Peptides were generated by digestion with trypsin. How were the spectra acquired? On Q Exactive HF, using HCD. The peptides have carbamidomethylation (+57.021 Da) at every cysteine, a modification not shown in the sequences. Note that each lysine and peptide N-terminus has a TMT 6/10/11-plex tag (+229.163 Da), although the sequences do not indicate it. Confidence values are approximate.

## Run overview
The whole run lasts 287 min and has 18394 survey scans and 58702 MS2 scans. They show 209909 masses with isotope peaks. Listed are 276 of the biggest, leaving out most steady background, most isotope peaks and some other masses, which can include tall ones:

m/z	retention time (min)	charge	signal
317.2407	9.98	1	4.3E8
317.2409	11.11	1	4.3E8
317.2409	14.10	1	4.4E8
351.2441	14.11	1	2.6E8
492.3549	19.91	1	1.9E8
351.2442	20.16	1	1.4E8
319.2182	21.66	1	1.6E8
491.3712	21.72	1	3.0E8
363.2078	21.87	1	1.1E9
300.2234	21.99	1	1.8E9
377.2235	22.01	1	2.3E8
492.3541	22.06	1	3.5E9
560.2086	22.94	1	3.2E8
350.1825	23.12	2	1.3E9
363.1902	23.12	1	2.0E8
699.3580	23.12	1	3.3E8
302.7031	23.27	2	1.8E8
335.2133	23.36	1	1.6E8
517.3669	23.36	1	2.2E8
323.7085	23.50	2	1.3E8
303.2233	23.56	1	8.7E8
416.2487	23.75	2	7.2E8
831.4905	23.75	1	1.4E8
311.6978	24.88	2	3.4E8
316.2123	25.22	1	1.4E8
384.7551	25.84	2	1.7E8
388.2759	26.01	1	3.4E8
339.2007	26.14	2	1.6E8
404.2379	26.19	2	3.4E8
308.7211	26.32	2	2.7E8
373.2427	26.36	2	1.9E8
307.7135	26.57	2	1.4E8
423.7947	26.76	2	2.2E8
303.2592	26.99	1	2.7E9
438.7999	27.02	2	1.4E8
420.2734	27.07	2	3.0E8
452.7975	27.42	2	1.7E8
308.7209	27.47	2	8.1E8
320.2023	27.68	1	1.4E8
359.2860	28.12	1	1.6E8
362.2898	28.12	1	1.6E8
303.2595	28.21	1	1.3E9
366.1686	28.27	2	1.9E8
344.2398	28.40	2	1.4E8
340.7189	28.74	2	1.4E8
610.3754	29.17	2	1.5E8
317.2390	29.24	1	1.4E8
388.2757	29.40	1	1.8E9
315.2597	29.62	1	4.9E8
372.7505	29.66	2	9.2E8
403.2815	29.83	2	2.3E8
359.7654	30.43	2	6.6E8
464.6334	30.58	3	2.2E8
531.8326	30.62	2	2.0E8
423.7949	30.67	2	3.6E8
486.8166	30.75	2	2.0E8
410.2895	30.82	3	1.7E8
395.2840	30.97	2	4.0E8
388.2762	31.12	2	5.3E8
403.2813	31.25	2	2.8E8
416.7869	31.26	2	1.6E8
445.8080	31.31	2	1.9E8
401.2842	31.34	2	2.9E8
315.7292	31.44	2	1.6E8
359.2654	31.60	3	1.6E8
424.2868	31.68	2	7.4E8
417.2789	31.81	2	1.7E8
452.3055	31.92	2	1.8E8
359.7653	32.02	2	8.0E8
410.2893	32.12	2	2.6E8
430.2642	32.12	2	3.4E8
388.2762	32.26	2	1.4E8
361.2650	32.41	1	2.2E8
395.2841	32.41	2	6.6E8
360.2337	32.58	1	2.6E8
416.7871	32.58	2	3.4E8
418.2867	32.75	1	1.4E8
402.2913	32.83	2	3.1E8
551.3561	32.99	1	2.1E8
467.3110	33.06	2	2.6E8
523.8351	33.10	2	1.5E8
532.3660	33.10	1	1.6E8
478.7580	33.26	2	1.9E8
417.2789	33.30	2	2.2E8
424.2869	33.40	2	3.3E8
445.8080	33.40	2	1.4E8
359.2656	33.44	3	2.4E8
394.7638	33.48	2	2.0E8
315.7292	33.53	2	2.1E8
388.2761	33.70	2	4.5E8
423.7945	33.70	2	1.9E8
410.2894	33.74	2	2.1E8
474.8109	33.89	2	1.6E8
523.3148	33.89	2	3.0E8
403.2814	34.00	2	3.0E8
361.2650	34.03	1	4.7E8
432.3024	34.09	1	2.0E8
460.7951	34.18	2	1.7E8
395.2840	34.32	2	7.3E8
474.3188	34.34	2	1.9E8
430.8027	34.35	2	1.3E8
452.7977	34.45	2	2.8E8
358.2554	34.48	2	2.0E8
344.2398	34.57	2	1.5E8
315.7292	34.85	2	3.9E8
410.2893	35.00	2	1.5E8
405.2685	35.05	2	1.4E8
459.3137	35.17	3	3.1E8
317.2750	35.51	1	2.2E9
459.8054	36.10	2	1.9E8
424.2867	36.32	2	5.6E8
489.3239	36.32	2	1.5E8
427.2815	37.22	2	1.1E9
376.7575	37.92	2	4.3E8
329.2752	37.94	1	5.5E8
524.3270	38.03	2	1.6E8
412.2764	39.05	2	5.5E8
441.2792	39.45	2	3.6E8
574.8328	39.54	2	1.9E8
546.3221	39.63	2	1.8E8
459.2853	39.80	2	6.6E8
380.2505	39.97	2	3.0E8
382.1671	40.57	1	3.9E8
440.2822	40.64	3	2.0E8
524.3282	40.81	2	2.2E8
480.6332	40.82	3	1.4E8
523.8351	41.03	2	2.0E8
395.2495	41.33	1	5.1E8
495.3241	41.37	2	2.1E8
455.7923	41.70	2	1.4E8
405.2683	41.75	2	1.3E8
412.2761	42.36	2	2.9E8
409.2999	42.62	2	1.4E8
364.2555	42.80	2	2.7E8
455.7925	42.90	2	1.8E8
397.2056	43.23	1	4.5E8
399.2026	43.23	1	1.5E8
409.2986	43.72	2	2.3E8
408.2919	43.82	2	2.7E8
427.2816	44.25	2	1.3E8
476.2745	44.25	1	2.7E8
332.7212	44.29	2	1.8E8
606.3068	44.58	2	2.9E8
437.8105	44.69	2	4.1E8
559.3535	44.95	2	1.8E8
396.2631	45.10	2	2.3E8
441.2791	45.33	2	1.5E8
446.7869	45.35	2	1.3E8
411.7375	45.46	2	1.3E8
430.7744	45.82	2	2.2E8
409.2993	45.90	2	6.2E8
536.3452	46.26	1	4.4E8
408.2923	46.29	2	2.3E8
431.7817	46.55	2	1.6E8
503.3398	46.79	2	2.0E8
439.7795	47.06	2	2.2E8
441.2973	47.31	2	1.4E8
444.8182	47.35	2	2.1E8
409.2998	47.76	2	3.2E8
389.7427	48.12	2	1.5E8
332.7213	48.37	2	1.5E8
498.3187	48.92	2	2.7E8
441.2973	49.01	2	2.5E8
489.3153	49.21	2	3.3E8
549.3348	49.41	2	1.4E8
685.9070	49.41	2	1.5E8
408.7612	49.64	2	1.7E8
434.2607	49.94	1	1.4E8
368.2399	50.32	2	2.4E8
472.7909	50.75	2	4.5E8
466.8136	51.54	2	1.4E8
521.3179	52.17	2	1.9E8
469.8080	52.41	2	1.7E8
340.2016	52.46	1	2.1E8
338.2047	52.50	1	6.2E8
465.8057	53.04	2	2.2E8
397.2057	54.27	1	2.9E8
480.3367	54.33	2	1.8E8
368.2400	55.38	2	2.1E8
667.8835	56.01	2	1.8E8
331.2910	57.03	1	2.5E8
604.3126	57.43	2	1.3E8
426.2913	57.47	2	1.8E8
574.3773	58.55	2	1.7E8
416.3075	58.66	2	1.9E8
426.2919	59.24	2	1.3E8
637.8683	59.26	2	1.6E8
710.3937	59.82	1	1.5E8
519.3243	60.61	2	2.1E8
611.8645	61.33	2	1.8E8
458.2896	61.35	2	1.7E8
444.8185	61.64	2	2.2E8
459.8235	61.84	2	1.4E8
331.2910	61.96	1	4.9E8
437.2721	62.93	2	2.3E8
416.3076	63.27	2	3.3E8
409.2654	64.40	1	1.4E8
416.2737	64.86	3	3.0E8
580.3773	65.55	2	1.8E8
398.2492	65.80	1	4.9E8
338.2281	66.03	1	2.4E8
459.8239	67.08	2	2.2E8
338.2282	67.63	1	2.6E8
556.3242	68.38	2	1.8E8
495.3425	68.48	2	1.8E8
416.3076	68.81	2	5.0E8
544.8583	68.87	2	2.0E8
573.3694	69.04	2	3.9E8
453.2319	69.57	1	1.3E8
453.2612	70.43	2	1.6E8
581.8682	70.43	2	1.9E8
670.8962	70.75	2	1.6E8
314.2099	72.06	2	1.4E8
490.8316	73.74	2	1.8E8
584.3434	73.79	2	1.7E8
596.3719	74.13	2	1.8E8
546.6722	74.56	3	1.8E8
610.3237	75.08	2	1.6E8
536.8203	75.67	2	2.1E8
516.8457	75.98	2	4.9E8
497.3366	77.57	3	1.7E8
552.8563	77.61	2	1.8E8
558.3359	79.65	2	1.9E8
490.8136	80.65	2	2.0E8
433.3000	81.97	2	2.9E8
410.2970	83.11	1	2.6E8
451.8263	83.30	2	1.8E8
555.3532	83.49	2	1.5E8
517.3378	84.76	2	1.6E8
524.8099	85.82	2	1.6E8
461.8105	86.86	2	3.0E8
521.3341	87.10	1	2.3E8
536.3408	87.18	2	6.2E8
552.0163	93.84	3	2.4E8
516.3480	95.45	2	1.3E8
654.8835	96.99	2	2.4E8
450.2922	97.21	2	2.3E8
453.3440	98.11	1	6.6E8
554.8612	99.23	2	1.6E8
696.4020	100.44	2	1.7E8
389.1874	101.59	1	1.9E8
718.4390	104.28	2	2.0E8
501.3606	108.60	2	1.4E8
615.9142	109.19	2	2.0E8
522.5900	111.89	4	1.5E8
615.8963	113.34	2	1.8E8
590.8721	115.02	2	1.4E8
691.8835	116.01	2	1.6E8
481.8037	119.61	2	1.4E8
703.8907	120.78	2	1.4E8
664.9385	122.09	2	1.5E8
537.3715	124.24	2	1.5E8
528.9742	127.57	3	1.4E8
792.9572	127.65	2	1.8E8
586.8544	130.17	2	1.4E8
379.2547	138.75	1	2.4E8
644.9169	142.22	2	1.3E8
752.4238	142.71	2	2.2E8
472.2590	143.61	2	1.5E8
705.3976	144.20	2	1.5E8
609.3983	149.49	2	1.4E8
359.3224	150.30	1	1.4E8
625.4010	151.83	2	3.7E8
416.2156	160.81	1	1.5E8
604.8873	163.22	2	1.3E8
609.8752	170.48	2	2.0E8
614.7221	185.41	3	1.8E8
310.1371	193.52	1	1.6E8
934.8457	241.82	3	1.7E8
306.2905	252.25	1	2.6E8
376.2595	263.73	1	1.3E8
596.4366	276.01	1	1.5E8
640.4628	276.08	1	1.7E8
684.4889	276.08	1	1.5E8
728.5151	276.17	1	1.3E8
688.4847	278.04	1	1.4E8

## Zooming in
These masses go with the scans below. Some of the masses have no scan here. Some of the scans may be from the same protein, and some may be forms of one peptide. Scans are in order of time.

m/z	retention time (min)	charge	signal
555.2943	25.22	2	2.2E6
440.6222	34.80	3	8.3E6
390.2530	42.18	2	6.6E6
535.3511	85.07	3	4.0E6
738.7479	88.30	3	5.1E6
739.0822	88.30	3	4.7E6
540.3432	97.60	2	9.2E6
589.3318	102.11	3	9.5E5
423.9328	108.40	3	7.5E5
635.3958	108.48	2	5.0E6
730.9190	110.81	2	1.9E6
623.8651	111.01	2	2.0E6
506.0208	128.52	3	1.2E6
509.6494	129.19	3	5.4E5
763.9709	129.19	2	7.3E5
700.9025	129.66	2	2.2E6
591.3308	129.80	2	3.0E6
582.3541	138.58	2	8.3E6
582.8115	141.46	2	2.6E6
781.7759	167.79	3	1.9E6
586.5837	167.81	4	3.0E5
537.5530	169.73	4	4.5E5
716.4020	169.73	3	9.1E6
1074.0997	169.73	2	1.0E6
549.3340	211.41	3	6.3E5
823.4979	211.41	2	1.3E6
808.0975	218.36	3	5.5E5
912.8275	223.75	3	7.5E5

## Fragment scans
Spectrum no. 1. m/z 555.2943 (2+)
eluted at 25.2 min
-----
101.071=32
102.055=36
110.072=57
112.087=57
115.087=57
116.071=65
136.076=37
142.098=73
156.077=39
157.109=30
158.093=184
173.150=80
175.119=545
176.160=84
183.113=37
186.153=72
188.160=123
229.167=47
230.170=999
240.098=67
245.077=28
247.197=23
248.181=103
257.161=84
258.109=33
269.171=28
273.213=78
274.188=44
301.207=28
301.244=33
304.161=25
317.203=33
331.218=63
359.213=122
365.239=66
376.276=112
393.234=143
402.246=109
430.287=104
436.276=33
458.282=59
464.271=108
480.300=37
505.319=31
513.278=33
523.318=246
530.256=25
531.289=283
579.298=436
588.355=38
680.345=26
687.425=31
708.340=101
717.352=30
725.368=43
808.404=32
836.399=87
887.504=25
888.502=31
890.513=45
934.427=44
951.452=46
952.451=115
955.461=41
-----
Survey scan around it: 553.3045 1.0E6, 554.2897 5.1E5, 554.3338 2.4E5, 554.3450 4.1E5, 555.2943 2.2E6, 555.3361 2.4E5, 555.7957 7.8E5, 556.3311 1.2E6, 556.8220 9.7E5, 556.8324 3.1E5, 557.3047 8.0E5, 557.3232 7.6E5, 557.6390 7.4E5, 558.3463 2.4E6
Proposed sequence: YADEQVR
Certainty: 99%
Ion assignments:
- y1, 175.119
- y2, 274.188
- y3, 402.246
- y4, 531.289
- y6, 717.352
- b1, 393.234
- b2, 464.271
- b3, 579.298
- b4, 708.340
- b5, 836.399
- y1-H2O, 157.109
- y1-NH3, 158.093
- y2-NH3, 257.161
- y4-H2O, 513.278
- a1, 365.239
- a2, 436.276
- a4, 680.345
- a5, 808.404
- imm Q, 101.071
- imm E, 102.055
- imm R-NH3, 112.087
- imm Y, 136.076
- tag ion, 230.170

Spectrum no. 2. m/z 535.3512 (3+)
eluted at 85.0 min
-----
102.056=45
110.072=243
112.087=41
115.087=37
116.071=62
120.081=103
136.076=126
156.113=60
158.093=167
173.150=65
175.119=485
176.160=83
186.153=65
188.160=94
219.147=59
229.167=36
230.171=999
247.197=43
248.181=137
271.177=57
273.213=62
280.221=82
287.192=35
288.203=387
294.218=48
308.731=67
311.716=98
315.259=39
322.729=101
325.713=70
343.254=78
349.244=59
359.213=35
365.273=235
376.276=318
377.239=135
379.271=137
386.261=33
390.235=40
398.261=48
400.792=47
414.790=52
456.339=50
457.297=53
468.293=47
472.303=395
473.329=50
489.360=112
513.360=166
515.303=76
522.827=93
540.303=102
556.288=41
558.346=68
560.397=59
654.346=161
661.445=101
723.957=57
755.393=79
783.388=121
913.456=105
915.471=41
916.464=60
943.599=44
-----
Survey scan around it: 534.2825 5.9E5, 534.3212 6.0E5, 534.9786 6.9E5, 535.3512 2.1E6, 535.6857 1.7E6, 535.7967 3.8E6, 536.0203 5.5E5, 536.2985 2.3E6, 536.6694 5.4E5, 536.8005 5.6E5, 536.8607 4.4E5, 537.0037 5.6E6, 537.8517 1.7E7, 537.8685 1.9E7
Proposed sequence: KGLADTALK
Certainty: 99%
Ion assignments:
- y1, 376.276
- y2, 489.360
- y3, 560.397
- y4, 661.445
- b1^2, 294.218
- b2^2, 322.729
- b3^2, 379.271
- b4^2, 414.790
- b5, 943.599
- b5^2, 472.303
- b6^2, 522.827
- b7^2, 558.346
- tag ion, 230.171

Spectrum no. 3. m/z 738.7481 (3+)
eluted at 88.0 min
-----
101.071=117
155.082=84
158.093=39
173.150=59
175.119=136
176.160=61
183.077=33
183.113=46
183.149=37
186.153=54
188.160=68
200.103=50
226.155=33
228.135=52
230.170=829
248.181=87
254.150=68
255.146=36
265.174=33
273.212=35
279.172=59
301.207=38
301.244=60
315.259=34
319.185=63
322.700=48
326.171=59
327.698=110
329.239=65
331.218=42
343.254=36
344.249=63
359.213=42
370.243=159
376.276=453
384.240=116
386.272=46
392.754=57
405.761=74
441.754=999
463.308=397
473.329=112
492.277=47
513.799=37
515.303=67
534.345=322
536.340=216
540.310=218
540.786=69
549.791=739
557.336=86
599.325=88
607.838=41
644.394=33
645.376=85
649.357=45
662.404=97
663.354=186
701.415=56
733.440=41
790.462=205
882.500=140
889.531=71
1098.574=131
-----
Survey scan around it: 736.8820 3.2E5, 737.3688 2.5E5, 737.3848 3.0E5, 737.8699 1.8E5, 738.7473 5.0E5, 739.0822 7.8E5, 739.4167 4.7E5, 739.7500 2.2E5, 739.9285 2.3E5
Proposed sequence: RGNPLDTDVQVGAQASK
Certainty: 99%
Ion assignments:
- y1, 376.276
- y2, 463.308
- y3, 534.345
- y4, 662.404
- y5, 733.440
- y6, 790.462
- y7, 889.531
- b1, 386.272
- b3, 557.336
- b3^2, 279.172
- b4^2, 327.698
- b5^2, 384.240
- b6, 882.500
- b6^2, 441.754
- b7^2, 492.277
- b8, 1098.574
- b8^2, 549.791
- b9^2, 599.325
- b10^2, 663.354
- y4-H2O, 644.394
- y4-NH3, 645.376
- y4-H2O^2, 322.700
- y10-NH3^2, 607.838
- b3-NH3, 540.310
- b4-NH3^2, 319.185
- b8-H2O^2, 540.786
- int(AQ), 200.103
- int(VQ), 228.135
- int(PLD), 326.171
- imm Q, 101.071
- tag ion, 230.170

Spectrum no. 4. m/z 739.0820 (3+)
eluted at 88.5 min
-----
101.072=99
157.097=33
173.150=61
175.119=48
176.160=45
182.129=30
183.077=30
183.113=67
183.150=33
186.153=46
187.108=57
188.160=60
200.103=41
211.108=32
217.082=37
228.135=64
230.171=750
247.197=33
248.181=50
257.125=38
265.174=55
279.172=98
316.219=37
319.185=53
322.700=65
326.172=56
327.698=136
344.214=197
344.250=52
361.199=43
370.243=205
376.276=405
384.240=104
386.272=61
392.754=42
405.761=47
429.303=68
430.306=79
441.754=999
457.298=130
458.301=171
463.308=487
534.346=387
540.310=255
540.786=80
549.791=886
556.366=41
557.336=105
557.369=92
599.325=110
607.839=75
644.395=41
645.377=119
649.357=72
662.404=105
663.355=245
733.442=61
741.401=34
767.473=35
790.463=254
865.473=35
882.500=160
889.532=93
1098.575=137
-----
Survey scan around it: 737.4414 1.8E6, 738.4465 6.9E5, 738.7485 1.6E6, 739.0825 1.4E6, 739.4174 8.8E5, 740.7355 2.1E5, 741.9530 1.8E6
Proposed sequence: RGNPLDTDVQVGAQASK as its M+1 isotope
Certainty: 99%
Ion assignments:
- y1, 376.276
- y2, 463.308
- y3, 534.346
- y4, 662.404
- y5, 733.442
- y6, 790.463
- y7, 889.532
- b1, 386.272
- b3, 557.336
- b3^2, 279.172
- b4^2, 327.698
- b5, 767.473
- b5^2, 384.240
- b6, 882.500
- b6^2, 441.754
- b8, 1098.575
- b8^2, 549.791
- b9^2, 599.325
- b10^2, 663.355
- b12^2, 741.401
- y4-H2O, 644.395
- y4-NH3, 645.377
- y4-H2O^2, 322.700
- y10-NH3^2, 607.839
- b3-NH3, 540.310
- b4-NH3^2, 319.185
- b6-NH3, 865.473
- b8-H2O^2, 540.786
- int(VG), 157.097
- int(AQ), 200.103
- int(DT), 217.082
- int(VQ), 228.135
- int(GAQ), 257.125
- int(PLD), 326.172
- imm Q, 101.072
- tag ion, 230.171

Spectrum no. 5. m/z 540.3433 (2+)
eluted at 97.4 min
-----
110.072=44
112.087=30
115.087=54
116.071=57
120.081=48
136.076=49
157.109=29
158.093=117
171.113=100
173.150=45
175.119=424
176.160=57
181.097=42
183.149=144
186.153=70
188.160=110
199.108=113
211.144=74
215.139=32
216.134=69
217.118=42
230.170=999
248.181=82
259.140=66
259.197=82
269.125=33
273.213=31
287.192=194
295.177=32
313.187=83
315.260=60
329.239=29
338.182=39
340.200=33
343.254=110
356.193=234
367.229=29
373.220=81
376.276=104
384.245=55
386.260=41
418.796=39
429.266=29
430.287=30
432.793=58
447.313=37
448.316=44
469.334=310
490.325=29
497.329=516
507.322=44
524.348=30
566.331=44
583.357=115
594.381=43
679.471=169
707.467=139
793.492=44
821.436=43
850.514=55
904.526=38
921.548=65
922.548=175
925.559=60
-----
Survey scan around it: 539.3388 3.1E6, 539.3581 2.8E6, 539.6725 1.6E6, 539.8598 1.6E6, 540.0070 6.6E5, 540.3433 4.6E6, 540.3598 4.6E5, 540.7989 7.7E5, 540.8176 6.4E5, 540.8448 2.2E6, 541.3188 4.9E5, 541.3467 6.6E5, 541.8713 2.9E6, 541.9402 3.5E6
Proposed sequence: GPIPLPTR
Certainty: 98%
Ion assignments:
- y1, 175.119
- y3, 373.220
- y5, 583.357
- y7, 793.492
- b1, 287.192
- b2, 384.245
- b3, 497.329
- b4, 594.381
- b5, 707.467
- y1-H2O, 157.109
- y1-NH3, 158.093
- y2-NH3, 259.140
- y3-NH3, 356.193
- y5-NH3, 566.331
- a1, 259.197
- a3, 469.334
- a5, 679.471
- imm R-NH3, 112.087
- tag ion, 230.170

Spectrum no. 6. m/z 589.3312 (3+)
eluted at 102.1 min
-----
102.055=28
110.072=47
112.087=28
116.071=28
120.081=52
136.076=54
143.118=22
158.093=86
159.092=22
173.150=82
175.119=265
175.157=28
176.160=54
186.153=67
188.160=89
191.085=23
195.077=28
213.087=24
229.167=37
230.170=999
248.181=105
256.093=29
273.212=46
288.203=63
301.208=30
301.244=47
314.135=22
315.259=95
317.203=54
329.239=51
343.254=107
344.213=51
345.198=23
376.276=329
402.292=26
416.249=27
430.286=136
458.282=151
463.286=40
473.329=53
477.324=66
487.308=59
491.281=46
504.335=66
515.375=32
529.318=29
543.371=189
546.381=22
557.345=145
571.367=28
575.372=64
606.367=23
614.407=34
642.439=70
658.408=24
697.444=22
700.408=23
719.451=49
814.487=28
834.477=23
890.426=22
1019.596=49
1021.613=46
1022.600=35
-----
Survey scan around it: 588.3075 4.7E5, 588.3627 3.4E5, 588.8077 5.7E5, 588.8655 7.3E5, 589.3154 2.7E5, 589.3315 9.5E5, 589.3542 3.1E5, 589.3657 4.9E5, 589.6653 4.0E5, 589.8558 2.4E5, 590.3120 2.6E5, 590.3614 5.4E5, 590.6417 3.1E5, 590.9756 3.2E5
Proposed sequence: SLIVGDTEM(+15.99)AQK
Certainty: 95%
Ion assignments:
- y1, 376.276
- y2, 504.335
- y3, 575.372
- b1, 317.203
- b2, 430.286
- b3, 543.371
- b4, 642.439
- b6, 814.487
- y2-NH3, 487.308
- y4-CH4SO, 658.408
- a2, 402.292
- a3, 515.375
- imm E, 102.055
- tag ion, 230.170

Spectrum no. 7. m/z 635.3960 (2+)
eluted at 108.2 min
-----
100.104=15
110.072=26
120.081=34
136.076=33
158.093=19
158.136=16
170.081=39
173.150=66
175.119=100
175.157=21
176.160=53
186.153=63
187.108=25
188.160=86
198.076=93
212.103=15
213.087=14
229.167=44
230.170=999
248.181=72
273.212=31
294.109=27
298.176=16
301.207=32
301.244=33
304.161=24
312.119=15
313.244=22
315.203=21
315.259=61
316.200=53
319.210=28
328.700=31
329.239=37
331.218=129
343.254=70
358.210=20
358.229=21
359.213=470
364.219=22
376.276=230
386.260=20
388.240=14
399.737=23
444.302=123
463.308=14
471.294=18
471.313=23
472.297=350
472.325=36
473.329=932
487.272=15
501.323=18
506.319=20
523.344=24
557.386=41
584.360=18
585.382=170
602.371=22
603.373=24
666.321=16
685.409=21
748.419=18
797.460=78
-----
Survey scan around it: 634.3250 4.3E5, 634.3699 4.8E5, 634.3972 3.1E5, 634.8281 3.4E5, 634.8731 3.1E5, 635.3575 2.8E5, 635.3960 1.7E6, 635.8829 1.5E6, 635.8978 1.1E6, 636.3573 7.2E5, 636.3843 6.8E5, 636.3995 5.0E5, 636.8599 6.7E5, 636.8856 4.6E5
Proposed sequence: EIIPDPK
Certainty: 80%
Ion assignments:
- y1, 376.276
- y2, 473.329
- y4, 685.409
- b1, 359.213
- b2, 472.297
- b3, 585.382
- b5, 797.460
- a1, 331.218
- a2, 444.302
- a3, 557.386
- int(PD), 213.087
- tag ion, 230.170

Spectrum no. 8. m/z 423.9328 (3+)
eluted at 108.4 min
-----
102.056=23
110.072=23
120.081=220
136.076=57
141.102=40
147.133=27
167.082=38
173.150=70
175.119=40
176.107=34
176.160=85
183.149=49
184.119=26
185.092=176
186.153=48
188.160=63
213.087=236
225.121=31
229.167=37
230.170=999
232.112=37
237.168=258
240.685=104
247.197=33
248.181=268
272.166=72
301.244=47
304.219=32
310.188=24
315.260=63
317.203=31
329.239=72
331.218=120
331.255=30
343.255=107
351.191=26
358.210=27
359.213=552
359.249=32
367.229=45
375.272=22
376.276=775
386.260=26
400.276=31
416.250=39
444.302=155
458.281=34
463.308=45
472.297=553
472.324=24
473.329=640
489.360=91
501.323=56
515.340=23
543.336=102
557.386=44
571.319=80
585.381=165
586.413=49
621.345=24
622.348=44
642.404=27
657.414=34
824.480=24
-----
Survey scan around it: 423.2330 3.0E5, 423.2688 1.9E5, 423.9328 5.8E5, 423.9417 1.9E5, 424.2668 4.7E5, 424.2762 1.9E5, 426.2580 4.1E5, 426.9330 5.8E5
Proposed sequence: EIIPDPK
Certainty: 85%
Ion assignments:
- y1, 376.276
- y2, 473.329
- y2^2, 237.168
- b1, 359.213
- b2, 472.297
- b3, 585.381
- y1-NH3, 359.249
- a1, 331.218
- a2, 444.302
- a3, 557.386
- int(PD-CO), 185.092
- int(PD), 213.087
- imm E, 102.056
- tag ion, 230.170

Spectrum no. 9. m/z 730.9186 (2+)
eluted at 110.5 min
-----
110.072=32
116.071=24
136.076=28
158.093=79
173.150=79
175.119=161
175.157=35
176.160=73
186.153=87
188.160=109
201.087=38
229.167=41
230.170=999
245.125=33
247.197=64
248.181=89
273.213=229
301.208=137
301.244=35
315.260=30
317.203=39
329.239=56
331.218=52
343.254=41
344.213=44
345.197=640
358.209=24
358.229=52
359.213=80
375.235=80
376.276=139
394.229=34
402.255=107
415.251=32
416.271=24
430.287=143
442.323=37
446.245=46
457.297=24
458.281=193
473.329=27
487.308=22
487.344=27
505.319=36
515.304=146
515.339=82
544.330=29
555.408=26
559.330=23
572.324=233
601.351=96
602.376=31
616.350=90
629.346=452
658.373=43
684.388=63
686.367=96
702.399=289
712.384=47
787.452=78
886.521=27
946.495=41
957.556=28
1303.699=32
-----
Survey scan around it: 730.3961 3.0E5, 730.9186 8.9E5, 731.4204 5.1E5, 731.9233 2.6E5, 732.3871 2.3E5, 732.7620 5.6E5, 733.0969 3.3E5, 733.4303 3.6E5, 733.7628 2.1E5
Proposed sequence: TSLAQGVAELSR
Certainty: 90%
Ion assignments:
- y1, 175.119
- y3, 375.235
- b1, 331.218
- b4, 602.376
- b6, 787.452
- b7, 886.521
- b8, 957.556
- y1-NH3, 158.093
- y2-NH3, 245.125
- y3-NH3, 358.209
- tag ion, 230.170

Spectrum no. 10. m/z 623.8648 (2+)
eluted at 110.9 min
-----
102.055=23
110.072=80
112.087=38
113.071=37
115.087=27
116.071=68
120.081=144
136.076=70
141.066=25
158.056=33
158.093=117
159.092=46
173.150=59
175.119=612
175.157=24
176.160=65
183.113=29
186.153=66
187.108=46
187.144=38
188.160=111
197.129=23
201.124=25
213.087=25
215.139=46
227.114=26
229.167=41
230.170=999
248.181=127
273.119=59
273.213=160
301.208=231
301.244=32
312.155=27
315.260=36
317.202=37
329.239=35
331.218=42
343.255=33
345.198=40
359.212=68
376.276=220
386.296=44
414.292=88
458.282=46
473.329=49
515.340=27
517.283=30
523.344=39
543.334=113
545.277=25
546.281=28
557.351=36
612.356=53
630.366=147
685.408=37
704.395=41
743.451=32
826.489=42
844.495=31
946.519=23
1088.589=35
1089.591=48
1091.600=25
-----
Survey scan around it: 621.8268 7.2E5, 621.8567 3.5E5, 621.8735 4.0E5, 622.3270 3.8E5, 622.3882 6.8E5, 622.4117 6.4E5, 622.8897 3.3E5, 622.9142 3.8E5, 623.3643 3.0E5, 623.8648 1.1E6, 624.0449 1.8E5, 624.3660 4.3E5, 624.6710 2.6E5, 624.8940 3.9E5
Proposed sequence: AIESITLDR
Certainty: 99%
Ion assignments:
- y1, 175.119
- y6, 704.395
- y8, 946.519
- b1, 301.208
- b2, 414.292
- b3, 543.334
- b4, 630.366
- b5, 743.451
- b6, 844.495
- y1-NH3, 158.093
- y2-NH3, 273.119
- b4-H2O, 612.356
- b6-H2O, 826.489
- a1, 273.213
- a2, 386.296
- a3, 515.340
- imm E, 102.055
- imm R-NH3, 112.087
- tag ion, 230.170

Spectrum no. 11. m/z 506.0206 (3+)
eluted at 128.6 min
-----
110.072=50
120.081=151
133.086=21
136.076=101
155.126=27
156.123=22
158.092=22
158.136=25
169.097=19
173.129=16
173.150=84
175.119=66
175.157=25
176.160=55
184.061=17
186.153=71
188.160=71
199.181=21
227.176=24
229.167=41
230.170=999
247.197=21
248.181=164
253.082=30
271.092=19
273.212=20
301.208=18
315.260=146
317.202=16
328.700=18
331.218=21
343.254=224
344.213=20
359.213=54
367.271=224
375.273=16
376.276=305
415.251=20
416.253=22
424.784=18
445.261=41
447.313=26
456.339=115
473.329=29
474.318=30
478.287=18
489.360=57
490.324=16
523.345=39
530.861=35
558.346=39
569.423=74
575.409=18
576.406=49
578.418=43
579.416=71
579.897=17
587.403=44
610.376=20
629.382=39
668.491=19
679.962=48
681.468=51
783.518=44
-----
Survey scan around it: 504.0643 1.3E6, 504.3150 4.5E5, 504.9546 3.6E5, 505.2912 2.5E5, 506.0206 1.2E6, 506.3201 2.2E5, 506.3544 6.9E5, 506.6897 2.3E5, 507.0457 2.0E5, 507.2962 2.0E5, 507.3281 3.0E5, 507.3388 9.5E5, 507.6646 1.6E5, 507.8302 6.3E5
Proposed sequence: ILLVDKK
Certainty: 99%
Ion assignments:
- y1, 376.276
- y2^2, 367.271
- y3^2, 424.784
- y4^2, 474.318
- y5^2, 530.861
- y6^2, 587.403
- b1, 343.254
- b2, 456.339
- b3, 569.423
- b4, 668.491
- b5, 783.518
- a1, 315.260
- tag ion, 230.170

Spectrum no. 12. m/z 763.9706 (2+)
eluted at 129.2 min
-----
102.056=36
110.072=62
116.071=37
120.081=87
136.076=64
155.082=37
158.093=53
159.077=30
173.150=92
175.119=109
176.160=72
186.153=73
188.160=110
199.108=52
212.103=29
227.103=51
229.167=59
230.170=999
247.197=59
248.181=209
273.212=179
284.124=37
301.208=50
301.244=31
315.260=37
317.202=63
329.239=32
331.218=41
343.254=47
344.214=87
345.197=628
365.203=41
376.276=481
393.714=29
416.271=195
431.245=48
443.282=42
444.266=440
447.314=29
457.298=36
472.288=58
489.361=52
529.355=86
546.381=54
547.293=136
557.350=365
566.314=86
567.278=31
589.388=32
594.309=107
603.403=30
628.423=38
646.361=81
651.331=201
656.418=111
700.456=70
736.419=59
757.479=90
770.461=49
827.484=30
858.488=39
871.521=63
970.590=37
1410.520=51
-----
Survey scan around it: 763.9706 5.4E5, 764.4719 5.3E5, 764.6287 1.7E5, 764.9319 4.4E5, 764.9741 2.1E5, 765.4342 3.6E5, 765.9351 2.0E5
Proposed sequence: DVLVNGPGGIK
Certainty: 99%
Ion assignments:
- y1, 376.276
- y2, 489.361
- y3, 546.381
- y4, 603.403
- y5, 700.456
- y6, 757.479
- y7, 871.521
- y8, 970.590
- b1, 345.197
- b2, 444.266
- b3, 557.350
- b4, 656.418
- b5, 770.461
- b6, 827.484
- a1, 317.202
- a2, 416.271
- a3, 529.355
- a4, 628.423
- int(GP), 155.082
- int(GPG), 212.103
- tag ion, 230.170

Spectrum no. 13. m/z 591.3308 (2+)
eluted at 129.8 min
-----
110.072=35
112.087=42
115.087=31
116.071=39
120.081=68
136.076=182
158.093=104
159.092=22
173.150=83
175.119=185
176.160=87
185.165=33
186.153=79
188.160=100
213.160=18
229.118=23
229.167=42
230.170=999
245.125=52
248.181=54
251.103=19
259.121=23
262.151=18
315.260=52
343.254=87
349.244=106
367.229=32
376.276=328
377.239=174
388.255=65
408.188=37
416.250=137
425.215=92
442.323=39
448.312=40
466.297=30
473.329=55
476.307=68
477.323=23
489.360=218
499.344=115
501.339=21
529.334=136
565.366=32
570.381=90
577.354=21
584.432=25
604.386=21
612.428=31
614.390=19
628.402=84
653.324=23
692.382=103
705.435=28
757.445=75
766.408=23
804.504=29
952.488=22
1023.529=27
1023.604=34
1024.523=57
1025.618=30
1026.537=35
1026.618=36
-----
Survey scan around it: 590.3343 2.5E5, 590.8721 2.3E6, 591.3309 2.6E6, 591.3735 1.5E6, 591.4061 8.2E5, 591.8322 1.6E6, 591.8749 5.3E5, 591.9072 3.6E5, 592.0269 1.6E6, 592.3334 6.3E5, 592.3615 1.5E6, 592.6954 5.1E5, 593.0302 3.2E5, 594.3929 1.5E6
Proposed sequence: WLVEYSR
Certainty: 99%
Ion assignments:
- y1, 175.119
- y2, 262.151
- y3, 425.215
- y5, 653.324
- y6, 766.408
- b1, 416.250
- b2, 529.334
- b3, 628.402
- b4, 757.445
- y1-NH3, 158.093
- y2-NH3, 245.125
- y3-NH3, 408.188
- a1, 388.255
- a2, 501.339
- imm R-NH3, 112.087
- imm Y, 136.076
- imm W, 159.092
- tag ion, 230.170

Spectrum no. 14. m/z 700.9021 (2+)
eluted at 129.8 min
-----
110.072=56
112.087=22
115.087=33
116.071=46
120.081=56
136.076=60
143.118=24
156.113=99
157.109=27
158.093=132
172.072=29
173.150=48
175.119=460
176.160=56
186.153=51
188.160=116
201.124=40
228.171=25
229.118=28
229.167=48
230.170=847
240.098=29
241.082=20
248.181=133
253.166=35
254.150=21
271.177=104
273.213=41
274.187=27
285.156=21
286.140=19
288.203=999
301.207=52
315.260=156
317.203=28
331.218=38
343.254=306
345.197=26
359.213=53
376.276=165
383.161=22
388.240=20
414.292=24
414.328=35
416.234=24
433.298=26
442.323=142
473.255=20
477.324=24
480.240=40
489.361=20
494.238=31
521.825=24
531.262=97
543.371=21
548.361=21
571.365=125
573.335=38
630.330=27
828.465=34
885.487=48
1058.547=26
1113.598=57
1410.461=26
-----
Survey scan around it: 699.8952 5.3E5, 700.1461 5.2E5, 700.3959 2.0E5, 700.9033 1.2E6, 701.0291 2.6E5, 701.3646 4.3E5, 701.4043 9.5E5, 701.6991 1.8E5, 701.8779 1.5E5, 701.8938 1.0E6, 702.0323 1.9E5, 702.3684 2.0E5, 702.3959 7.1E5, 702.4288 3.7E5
Proposed sequence: LVEQEGLDLR
Certainty: 99%
Ion assignments:
- y1, 175.119
- y2, 288.203
- y5, 573.335
- y8^2, 480.240
- y9, 1058.547
- b1, 343.254
- b2, 442.323
- b3, 571.365
- b5, 828.465
- b6, 885.487
- b8, 1113.598
- y1-H2O, 157.109
- y1-NH3, 158.093
- y2-NH3, 271.177
- a1, 315.260
- a2, 414.328
- a3, 543.371
- int(VE-CO), 201.124
- int(VE), 229.118
- int(GLD), 286.140
- imm R-NH3, 112.087
- tag ion, 230.170

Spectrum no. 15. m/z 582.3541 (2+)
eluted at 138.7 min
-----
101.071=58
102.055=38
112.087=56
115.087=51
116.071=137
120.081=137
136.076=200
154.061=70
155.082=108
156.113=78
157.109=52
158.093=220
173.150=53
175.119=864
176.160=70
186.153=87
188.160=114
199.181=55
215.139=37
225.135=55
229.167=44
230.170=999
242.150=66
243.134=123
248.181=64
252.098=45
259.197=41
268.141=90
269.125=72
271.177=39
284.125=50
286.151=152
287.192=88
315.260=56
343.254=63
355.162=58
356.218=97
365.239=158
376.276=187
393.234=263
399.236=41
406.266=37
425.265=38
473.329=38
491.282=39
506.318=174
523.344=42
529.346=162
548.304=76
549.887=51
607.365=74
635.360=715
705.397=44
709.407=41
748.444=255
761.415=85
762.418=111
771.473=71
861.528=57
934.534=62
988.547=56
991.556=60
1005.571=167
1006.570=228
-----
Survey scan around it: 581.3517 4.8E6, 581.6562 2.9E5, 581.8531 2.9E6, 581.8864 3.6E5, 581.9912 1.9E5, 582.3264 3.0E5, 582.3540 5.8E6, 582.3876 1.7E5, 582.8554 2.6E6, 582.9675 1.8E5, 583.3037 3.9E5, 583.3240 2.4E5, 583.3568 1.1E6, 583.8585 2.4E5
Proposed sequence: YLELIQR
Certainty: 95%
Ion assignments:
- y1, 175.119
- y4, 529.346
- y6, 771.473
- b1, 393.234
- b2, 506.318
- b3, 635.360
- b4, 748.444
- b5, 861.528
- y1-H2O, 157.109
- y1-NH3, 158.093
- y2-NH3, 286.151
- y3-NH3, 399.236
- a1, 365.239
- a3, 607.365
- int(LE-CO), 215.139
- int(IQ), 242.150
- int(LE), 243.134
- int(LEL), 356.218
- imm Q, 101.071
- imm E, 102.055
- imm R-NH3, 112.087
- imm Y, 136.076
- tag ion, 230.170

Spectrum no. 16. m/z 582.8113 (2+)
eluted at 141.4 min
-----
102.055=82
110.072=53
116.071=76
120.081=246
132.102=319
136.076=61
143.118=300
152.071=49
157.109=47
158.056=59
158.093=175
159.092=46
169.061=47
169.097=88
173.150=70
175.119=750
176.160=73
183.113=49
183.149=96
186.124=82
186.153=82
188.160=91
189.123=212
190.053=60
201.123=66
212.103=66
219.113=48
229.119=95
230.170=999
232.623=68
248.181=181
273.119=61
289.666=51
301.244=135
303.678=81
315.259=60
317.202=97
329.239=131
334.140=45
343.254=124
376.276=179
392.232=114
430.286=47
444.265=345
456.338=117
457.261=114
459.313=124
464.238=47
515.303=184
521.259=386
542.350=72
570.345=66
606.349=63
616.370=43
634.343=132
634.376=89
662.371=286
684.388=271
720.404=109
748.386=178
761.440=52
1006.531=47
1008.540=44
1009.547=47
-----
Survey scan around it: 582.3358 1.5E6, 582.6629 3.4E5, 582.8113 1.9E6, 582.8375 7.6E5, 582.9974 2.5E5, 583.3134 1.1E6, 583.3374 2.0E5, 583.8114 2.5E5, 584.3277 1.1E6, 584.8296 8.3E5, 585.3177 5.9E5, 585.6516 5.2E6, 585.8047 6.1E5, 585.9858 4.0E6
Proposed sequence: SM(+15.99)GLNVEGL
Certainty: 99%
Ion assignments:
- y1, 132.102
- y2, 189.123
- b1, 317.202
- b2, 464.238
- b3, 521.259
- b4, 634.343
- b5, 748.386
- b3-CH4SO, 457.261
- b4-CH4SO, 570.345
- b5-CH4SO, 684.388
- a4, 606.349
- imm E, 102.055
- tag ion, 230.170

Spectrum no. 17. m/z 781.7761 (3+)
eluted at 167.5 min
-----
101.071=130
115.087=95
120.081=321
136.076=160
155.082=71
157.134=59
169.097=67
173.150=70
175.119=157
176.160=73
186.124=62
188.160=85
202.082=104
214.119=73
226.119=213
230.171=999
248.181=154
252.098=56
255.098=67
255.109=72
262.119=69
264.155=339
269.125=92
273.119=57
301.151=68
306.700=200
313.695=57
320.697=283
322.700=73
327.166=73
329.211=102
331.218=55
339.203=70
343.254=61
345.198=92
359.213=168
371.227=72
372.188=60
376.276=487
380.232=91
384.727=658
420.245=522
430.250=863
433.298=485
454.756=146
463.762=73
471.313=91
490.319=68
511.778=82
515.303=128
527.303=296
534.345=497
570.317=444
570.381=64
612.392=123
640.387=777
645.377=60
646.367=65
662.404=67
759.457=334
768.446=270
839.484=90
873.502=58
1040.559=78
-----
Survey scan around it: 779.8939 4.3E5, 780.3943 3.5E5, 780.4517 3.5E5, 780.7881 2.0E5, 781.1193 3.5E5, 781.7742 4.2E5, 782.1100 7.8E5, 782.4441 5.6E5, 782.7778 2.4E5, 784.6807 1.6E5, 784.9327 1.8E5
Proposed sequence: EAPIQASNVAIFNPQTGK
Certainty: 99%
Ion assignments:
- y1, 376.276
- y2, 433.298
- y3, 534.345
- y4, 662.404
- y5, 759.457
- y5^2, 380.232
- y6, 873.502
- b1, 359.213
- b2, 430.250
- b3, 527.303
- b4, 640.387
- b5, 768.446
- b6, 839.484
- b8, 1040.559
- y4-NH3, 645.377
- y4-H2O^2, 322.700
- y5-H2O^2, 371.227
- a1, 331.218
- a4, 612.392
- int(AP), 169.097
- int(NV-CO), 186.124
- int(SN), 202.082
- int(NV), 214.119
- int(PQ), 226.119
- int(ASN-H2O), 255.109
- int(FN), 262.119
- int(ASN), 273.119
- int(SNV), 301.151
- int(PQT), 327.166
- int(PIQ), 339.203
- int(ASNV), 372.188
- imm Q, 101.071
- imm F, 120.081
- tag ion, 230.171

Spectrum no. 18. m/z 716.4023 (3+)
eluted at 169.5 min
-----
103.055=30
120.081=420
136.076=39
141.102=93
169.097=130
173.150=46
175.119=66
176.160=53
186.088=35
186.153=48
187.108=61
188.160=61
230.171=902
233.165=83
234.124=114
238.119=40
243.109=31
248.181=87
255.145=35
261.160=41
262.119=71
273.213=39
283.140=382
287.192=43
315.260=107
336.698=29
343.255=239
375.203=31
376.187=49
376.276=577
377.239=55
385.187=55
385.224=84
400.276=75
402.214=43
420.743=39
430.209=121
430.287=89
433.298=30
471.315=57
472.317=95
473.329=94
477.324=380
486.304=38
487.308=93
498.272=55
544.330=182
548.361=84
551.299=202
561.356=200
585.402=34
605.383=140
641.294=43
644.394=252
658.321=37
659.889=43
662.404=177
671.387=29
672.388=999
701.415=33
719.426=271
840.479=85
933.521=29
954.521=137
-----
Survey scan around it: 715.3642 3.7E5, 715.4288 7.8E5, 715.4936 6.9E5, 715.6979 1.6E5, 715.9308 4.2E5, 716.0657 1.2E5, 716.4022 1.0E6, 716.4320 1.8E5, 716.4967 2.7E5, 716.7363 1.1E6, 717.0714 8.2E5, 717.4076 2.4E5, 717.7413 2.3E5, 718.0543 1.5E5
Proposed sequence: LSGGQPANFLDVGGGATK
Certainty: 99%
Ion assignments:
- y1, 376.276
- y2, 477.324
- y3, 548.361
- y4, 605.383
- y5, 662.404
- y6, 719.426
- y8, 933.521
- b1, 343.255
- b2, 430.287
- b3, 487.308
- b4, 544.330
- b5, 672.388
- b7, 840.479
- b8, 954.521
- y5-H2O, 644.394
- y6-H2O, 701.415
- a1, 315.260
- int(PA-CO), 141.102
- int(PA), 169.097
- int(GQ), 186.088
- int(FL-CO), 233.165
- int(NF-CO), 234.124
- int(GGQ), 243.109
- int(FL), 261.160
- int(NF), 262.119
- int(GQP), 283.140
- int(NFL), 375.203
- int(FLD), 376.187
- int(PANF), 430.209
- int(PANFLD), 658.321
- imm F, 120.081
- tag ion, 230.171

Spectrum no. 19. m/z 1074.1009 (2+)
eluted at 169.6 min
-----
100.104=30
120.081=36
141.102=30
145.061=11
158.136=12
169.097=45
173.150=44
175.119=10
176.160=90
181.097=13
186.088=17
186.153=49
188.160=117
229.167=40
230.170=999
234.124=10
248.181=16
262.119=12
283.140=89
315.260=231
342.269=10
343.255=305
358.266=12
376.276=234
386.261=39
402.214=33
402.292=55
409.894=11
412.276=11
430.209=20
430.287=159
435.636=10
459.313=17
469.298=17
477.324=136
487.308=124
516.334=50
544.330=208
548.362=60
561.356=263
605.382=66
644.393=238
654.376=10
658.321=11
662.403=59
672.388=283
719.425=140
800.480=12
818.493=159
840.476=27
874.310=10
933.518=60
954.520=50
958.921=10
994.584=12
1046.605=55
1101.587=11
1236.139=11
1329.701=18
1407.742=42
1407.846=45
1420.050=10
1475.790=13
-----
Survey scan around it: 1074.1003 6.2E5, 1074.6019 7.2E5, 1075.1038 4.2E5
The same neutral mass as scan 18, at another charge and at about the same time. The peaks in common include that scan's b8, y1, y2, y3, y4, y5, y6 and y8.
Proposed sequence: LSGGQPANFLDVGGGATK
Certainty: 99%
Ion assignments:
- y1, 376.276
- y2, 477.324
- y3, 548.362
- y4, 605.382
- y5, 662.403
- y6, 719.425
- y7, 818.493
- y8, 933.518
- y9, 1046.605
- b1, 343.255
- b2, 430.287
- b3, 487.308
- b4, 544.330
- b5, 672.388
- b7, 840.476
- b8, 954.520
- b9, 1101.587
- b11, 1329.701
- y1-H2O, 358.266
- y5-H2O, 644.393
- y7-H2O, 800.480
- b2-H2O, 412.276
- b3-H2O, 469.298
- b5-H2O, 654.376
- a1, 315.260
- a2, 402.292
- a3, 459.313
- a4, 516.334
- int(PA-CO), 141.102
- int(SG), 145.061
- int(PA), 169.097
- int(GQ), 186.088
- int(NF-CO), 234.124
- int(NF), 262.119
- int(GQP), 283.140
- int(PANF), 430.209
- int(PANFLD), 658.321
- imm F, 120.081
- tag ion, 230.170

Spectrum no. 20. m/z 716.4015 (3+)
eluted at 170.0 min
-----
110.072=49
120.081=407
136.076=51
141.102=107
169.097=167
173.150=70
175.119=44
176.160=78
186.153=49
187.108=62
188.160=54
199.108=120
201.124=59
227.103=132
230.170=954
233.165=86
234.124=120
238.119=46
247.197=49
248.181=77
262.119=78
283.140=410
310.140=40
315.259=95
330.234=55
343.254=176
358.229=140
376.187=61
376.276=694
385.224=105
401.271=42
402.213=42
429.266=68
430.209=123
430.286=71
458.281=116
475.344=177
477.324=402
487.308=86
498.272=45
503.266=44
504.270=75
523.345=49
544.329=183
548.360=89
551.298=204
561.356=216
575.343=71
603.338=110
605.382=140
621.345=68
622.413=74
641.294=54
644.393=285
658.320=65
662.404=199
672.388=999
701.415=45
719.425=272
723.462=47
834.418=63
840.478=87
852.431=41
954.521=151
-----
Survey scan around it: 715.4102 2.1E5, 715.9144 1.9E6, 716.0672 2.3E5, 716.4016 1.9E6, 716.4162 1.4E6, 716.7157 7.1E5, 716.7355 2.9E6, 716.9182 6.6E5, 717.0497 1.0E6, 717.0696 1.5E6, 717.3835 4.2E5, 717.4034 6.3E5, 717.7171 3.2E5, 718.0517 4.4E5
The same precursor as scan 18. Recurring here: scan 18's b7, b8, y1, y2, y3, y4, y5 and y6.
Proposed sequence: LSGGQPANFLDVGGGATK
Certainty: 99%
Ion assignments:
- y1, 376.276
- y2, 477.324
- y3, 548.360
- y4, 605.382
- y5, 662.404
- y6, 719.425
- b1, 343.254
- b2, 430.286
- b3, 487.308
- b4, 544.329
- b5, 672.388
- b7, 840.478
- b8, 954.521
- y5-H2O, 644.393
- y6-H2O, 701.415
- a1, 315.259
- int(PA-CO), 141.102
- int(PA), 169.097
- int(NF-CO), 234.124
- int(NF), 262.119
- int(GQP), 283.140
- int(FLD), 376.187
- int(PANF), 430.209
- int(PANFLD), 658.320
- imm F, 120.081
- tag ion, 230.170
Likely also present: IDYSGSM(+15.99)VTPETFVK (3+), giving b2 458.281, y2 475.344, b3 621.345, y3 622.413, y4 723.462, b6 852.431

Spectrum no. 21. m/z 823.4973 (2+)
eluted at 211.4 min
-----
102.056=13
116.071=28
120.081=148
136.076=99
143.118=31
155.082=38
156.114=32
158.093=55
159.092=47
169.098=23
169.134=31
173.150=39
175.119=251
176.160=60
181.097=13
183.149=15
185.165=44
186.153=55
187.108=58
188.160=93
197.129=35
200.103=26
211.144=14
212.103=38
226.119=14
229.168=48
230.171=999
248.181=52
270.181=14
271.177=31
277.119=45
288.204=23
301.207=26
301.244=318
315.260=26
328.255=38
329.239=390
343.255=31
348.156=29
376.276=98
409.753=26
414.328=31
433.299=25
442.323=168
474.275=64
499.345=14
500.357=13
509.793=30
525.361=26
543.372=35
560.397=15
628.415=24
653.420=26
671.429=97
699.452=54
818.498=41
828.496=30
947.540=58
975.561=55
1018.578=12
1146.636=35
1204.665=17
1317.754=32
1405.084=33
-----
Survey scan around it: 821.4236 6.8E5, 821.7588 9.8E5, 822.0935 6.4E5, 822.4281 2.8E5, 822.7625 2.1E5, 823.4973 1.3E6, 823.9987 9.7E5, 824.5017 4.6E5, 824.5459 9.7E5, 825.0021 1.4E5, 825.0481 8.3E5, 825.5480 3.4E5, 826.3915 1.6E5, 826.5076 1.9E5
Proposed sequence: VLTQFEAAGLVLR
Certainty: 99%
Ion assignments:
- y1, 175.119
- y2, 288.204
- y4, 500.357
- y6, 628.415
- y7, 699.452
- y8, 828.496
- y9, 975.561
- y11, 1204.665
- y12, 1317.754
- b1, 329.239
- b2, 442.323
- b3, 543.372
- b4, 671.429
- b5, 818.498
- b6, 947.540
- b7, 1018.578
- b9, 1146.636
- y1-NH3, 158.093
- y2-NH3, 271.177
- b3-H2O, 525.361
- b4-H2O, 653.420
- a1, 301.244
- a2, 414.328
- int(AAG), 200.103
- int(GLV), 270.181
- int(FE), 277.119
- int(FEA), 348.156
- imm E, 102.056
- imm F, 120.081
- tag ion, 230.171

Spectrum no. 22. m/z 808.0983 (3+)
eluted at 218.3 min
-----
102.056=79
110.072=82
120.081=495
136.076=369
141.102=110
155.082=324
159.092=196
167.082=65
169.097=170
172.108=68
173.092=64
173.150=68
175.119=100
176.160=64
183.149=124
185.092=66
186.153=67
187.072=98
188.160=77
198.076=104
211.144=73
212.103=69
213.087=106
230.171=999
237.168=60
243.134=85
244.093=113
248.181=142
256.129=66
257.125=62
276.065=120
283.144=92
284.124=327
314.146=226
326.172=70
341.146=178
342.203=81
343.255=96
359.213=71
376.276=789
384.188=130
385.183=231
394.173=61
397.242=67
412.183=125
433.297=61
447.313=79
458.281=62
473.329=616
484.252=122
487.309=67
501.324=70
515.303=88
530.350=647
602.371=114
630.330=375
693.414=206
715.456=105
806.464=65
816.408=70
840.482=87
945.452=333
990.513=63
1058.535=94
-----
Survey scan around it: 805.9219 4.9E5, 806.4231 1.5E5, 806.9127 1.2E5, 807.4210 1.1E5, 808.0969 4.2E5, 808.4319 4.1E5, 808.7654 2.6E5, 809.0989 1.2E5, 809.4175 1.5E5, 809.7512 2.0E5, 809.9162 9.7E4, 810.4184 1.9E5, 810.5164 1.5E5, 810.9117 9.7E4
Proposed sequence: EGVDWELLPGEGAFYGPK
Certainty: 99%
Ion assignments:
- y1, 376.276
- y2, 473.329
- y2^2, 237.168
- y3, 530.350
- y4, 693.414
- y5, 840.482
- b1, 359.213
- b3, 515.303
- b4, 630.330
- b5, 816.408
- b6, 945.452
- b7, 1058.535
- a3, 487.309
- int(PG), 155.082
- int(LP-CO), 183.149
- int(GE), 187.072
- int(LP), 211.144
- int(EL), 243.134
- int(GEG), 244.093
- int(PGE), 284.124
- int(PGEG), 341.146
- int(PGEGA), 412.183
- imm E, 102.056
- imm F, 120.081
- imm Y, 136.076
- imm W, 159.092
- tag ion, 230.171

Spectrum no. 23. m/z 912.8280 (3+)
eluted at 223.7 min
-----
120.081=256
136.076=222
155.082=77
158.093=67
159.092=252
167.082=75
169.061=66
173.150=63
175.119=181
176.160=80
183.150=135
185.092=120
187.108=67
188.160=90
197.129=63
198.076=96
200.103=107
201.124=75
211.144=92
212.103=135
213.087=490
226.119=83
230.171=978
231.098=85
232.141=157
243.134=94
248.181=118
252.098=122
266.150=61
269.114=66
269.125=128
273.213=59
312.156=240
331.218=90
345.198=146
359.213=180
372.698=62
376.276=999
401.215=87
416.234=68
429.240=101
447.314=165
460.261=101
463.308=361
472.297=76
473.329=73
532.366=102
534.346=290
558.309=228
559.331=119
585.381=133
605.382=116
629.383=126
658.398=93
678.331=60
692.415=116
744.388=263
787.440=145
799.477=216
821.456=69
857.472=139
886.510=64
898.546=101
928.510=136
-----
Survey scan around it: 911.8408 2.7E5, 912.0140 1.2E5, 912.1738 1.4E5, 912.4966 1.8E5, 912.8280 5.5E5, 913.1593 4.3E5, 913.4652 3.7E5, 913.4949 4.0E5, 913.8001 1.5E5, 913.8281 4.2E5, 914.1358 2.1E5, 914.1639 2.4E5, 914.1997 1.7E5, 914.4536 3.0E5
Proposed sequence: DVNWLAQGTIYPDVIESAASK as its M+1 isotope
Certainty: 98%
Ion assignments:
- y1, 376.276
- y2, 463.308
- y3, 534.346
- y4, 605.382
- y5, 692.415
- y6, 821.456
- b1, 345.198
- b3, 558.309
- b4, 744.388
- b5, 857.472
- b6, 928.510
- int(PDV), 312.156
- imm Y, 136.076
- imm W, 159.092
- tag ion, 230.171

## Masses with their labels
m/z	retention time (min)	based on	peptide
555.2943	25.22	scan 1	YADEQVR
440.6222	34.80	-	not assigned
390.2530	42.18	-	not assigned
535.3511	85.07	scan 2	KGLADTALK
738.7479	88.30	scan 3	RGNPLDTDVQVGAQASK
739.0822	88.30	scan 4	RGNPLDTDVQVGAQASK as its M+1 isotope
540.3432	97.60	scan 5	GPIPLPTR
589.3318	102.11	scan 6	SLIVGDTEM(+15.99)AQK
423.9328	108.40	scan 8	EIIPDPK
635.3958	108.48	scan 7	EIIPDPK (uncertain)
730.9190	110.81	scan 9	TSLAQGVAELSR
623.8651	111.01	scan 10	AIESITLDR
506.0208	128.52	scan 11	ILLVDKK
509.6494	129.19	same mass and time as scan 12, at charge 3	DVLVNGPGGIK
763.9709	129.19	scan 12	DVLVNGPGGIK
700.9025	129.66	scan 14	LVEQEGLDLR
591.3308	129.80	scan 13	WLVEYSR
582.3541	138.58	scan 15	YLELIQR
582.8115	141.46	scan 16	SM(+15.99)GLNVEGL
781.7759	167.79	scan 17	EAPIQASNVAIFNPQTGK
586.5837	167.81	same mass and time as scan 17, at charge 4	EAPIQASNVAIFNPQTGK
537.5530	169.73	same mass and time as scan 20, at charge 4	LSGGQPANFLDVGGGATK
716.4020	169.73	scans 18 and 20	LSGGQPANFLDVGGGATK
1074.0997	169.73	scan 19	LSGGQPANFLDVGGGATK
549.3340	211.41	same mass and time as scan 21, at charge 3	VLTQFEAAGLVLR
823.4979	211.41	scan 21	VLTQFEAAGLVLR
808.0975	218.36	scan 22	EGVDWELLPGEGAFYGPK
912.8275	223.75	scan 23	DVNWLAQGTIYPDVIESAASK as its M+1 isotope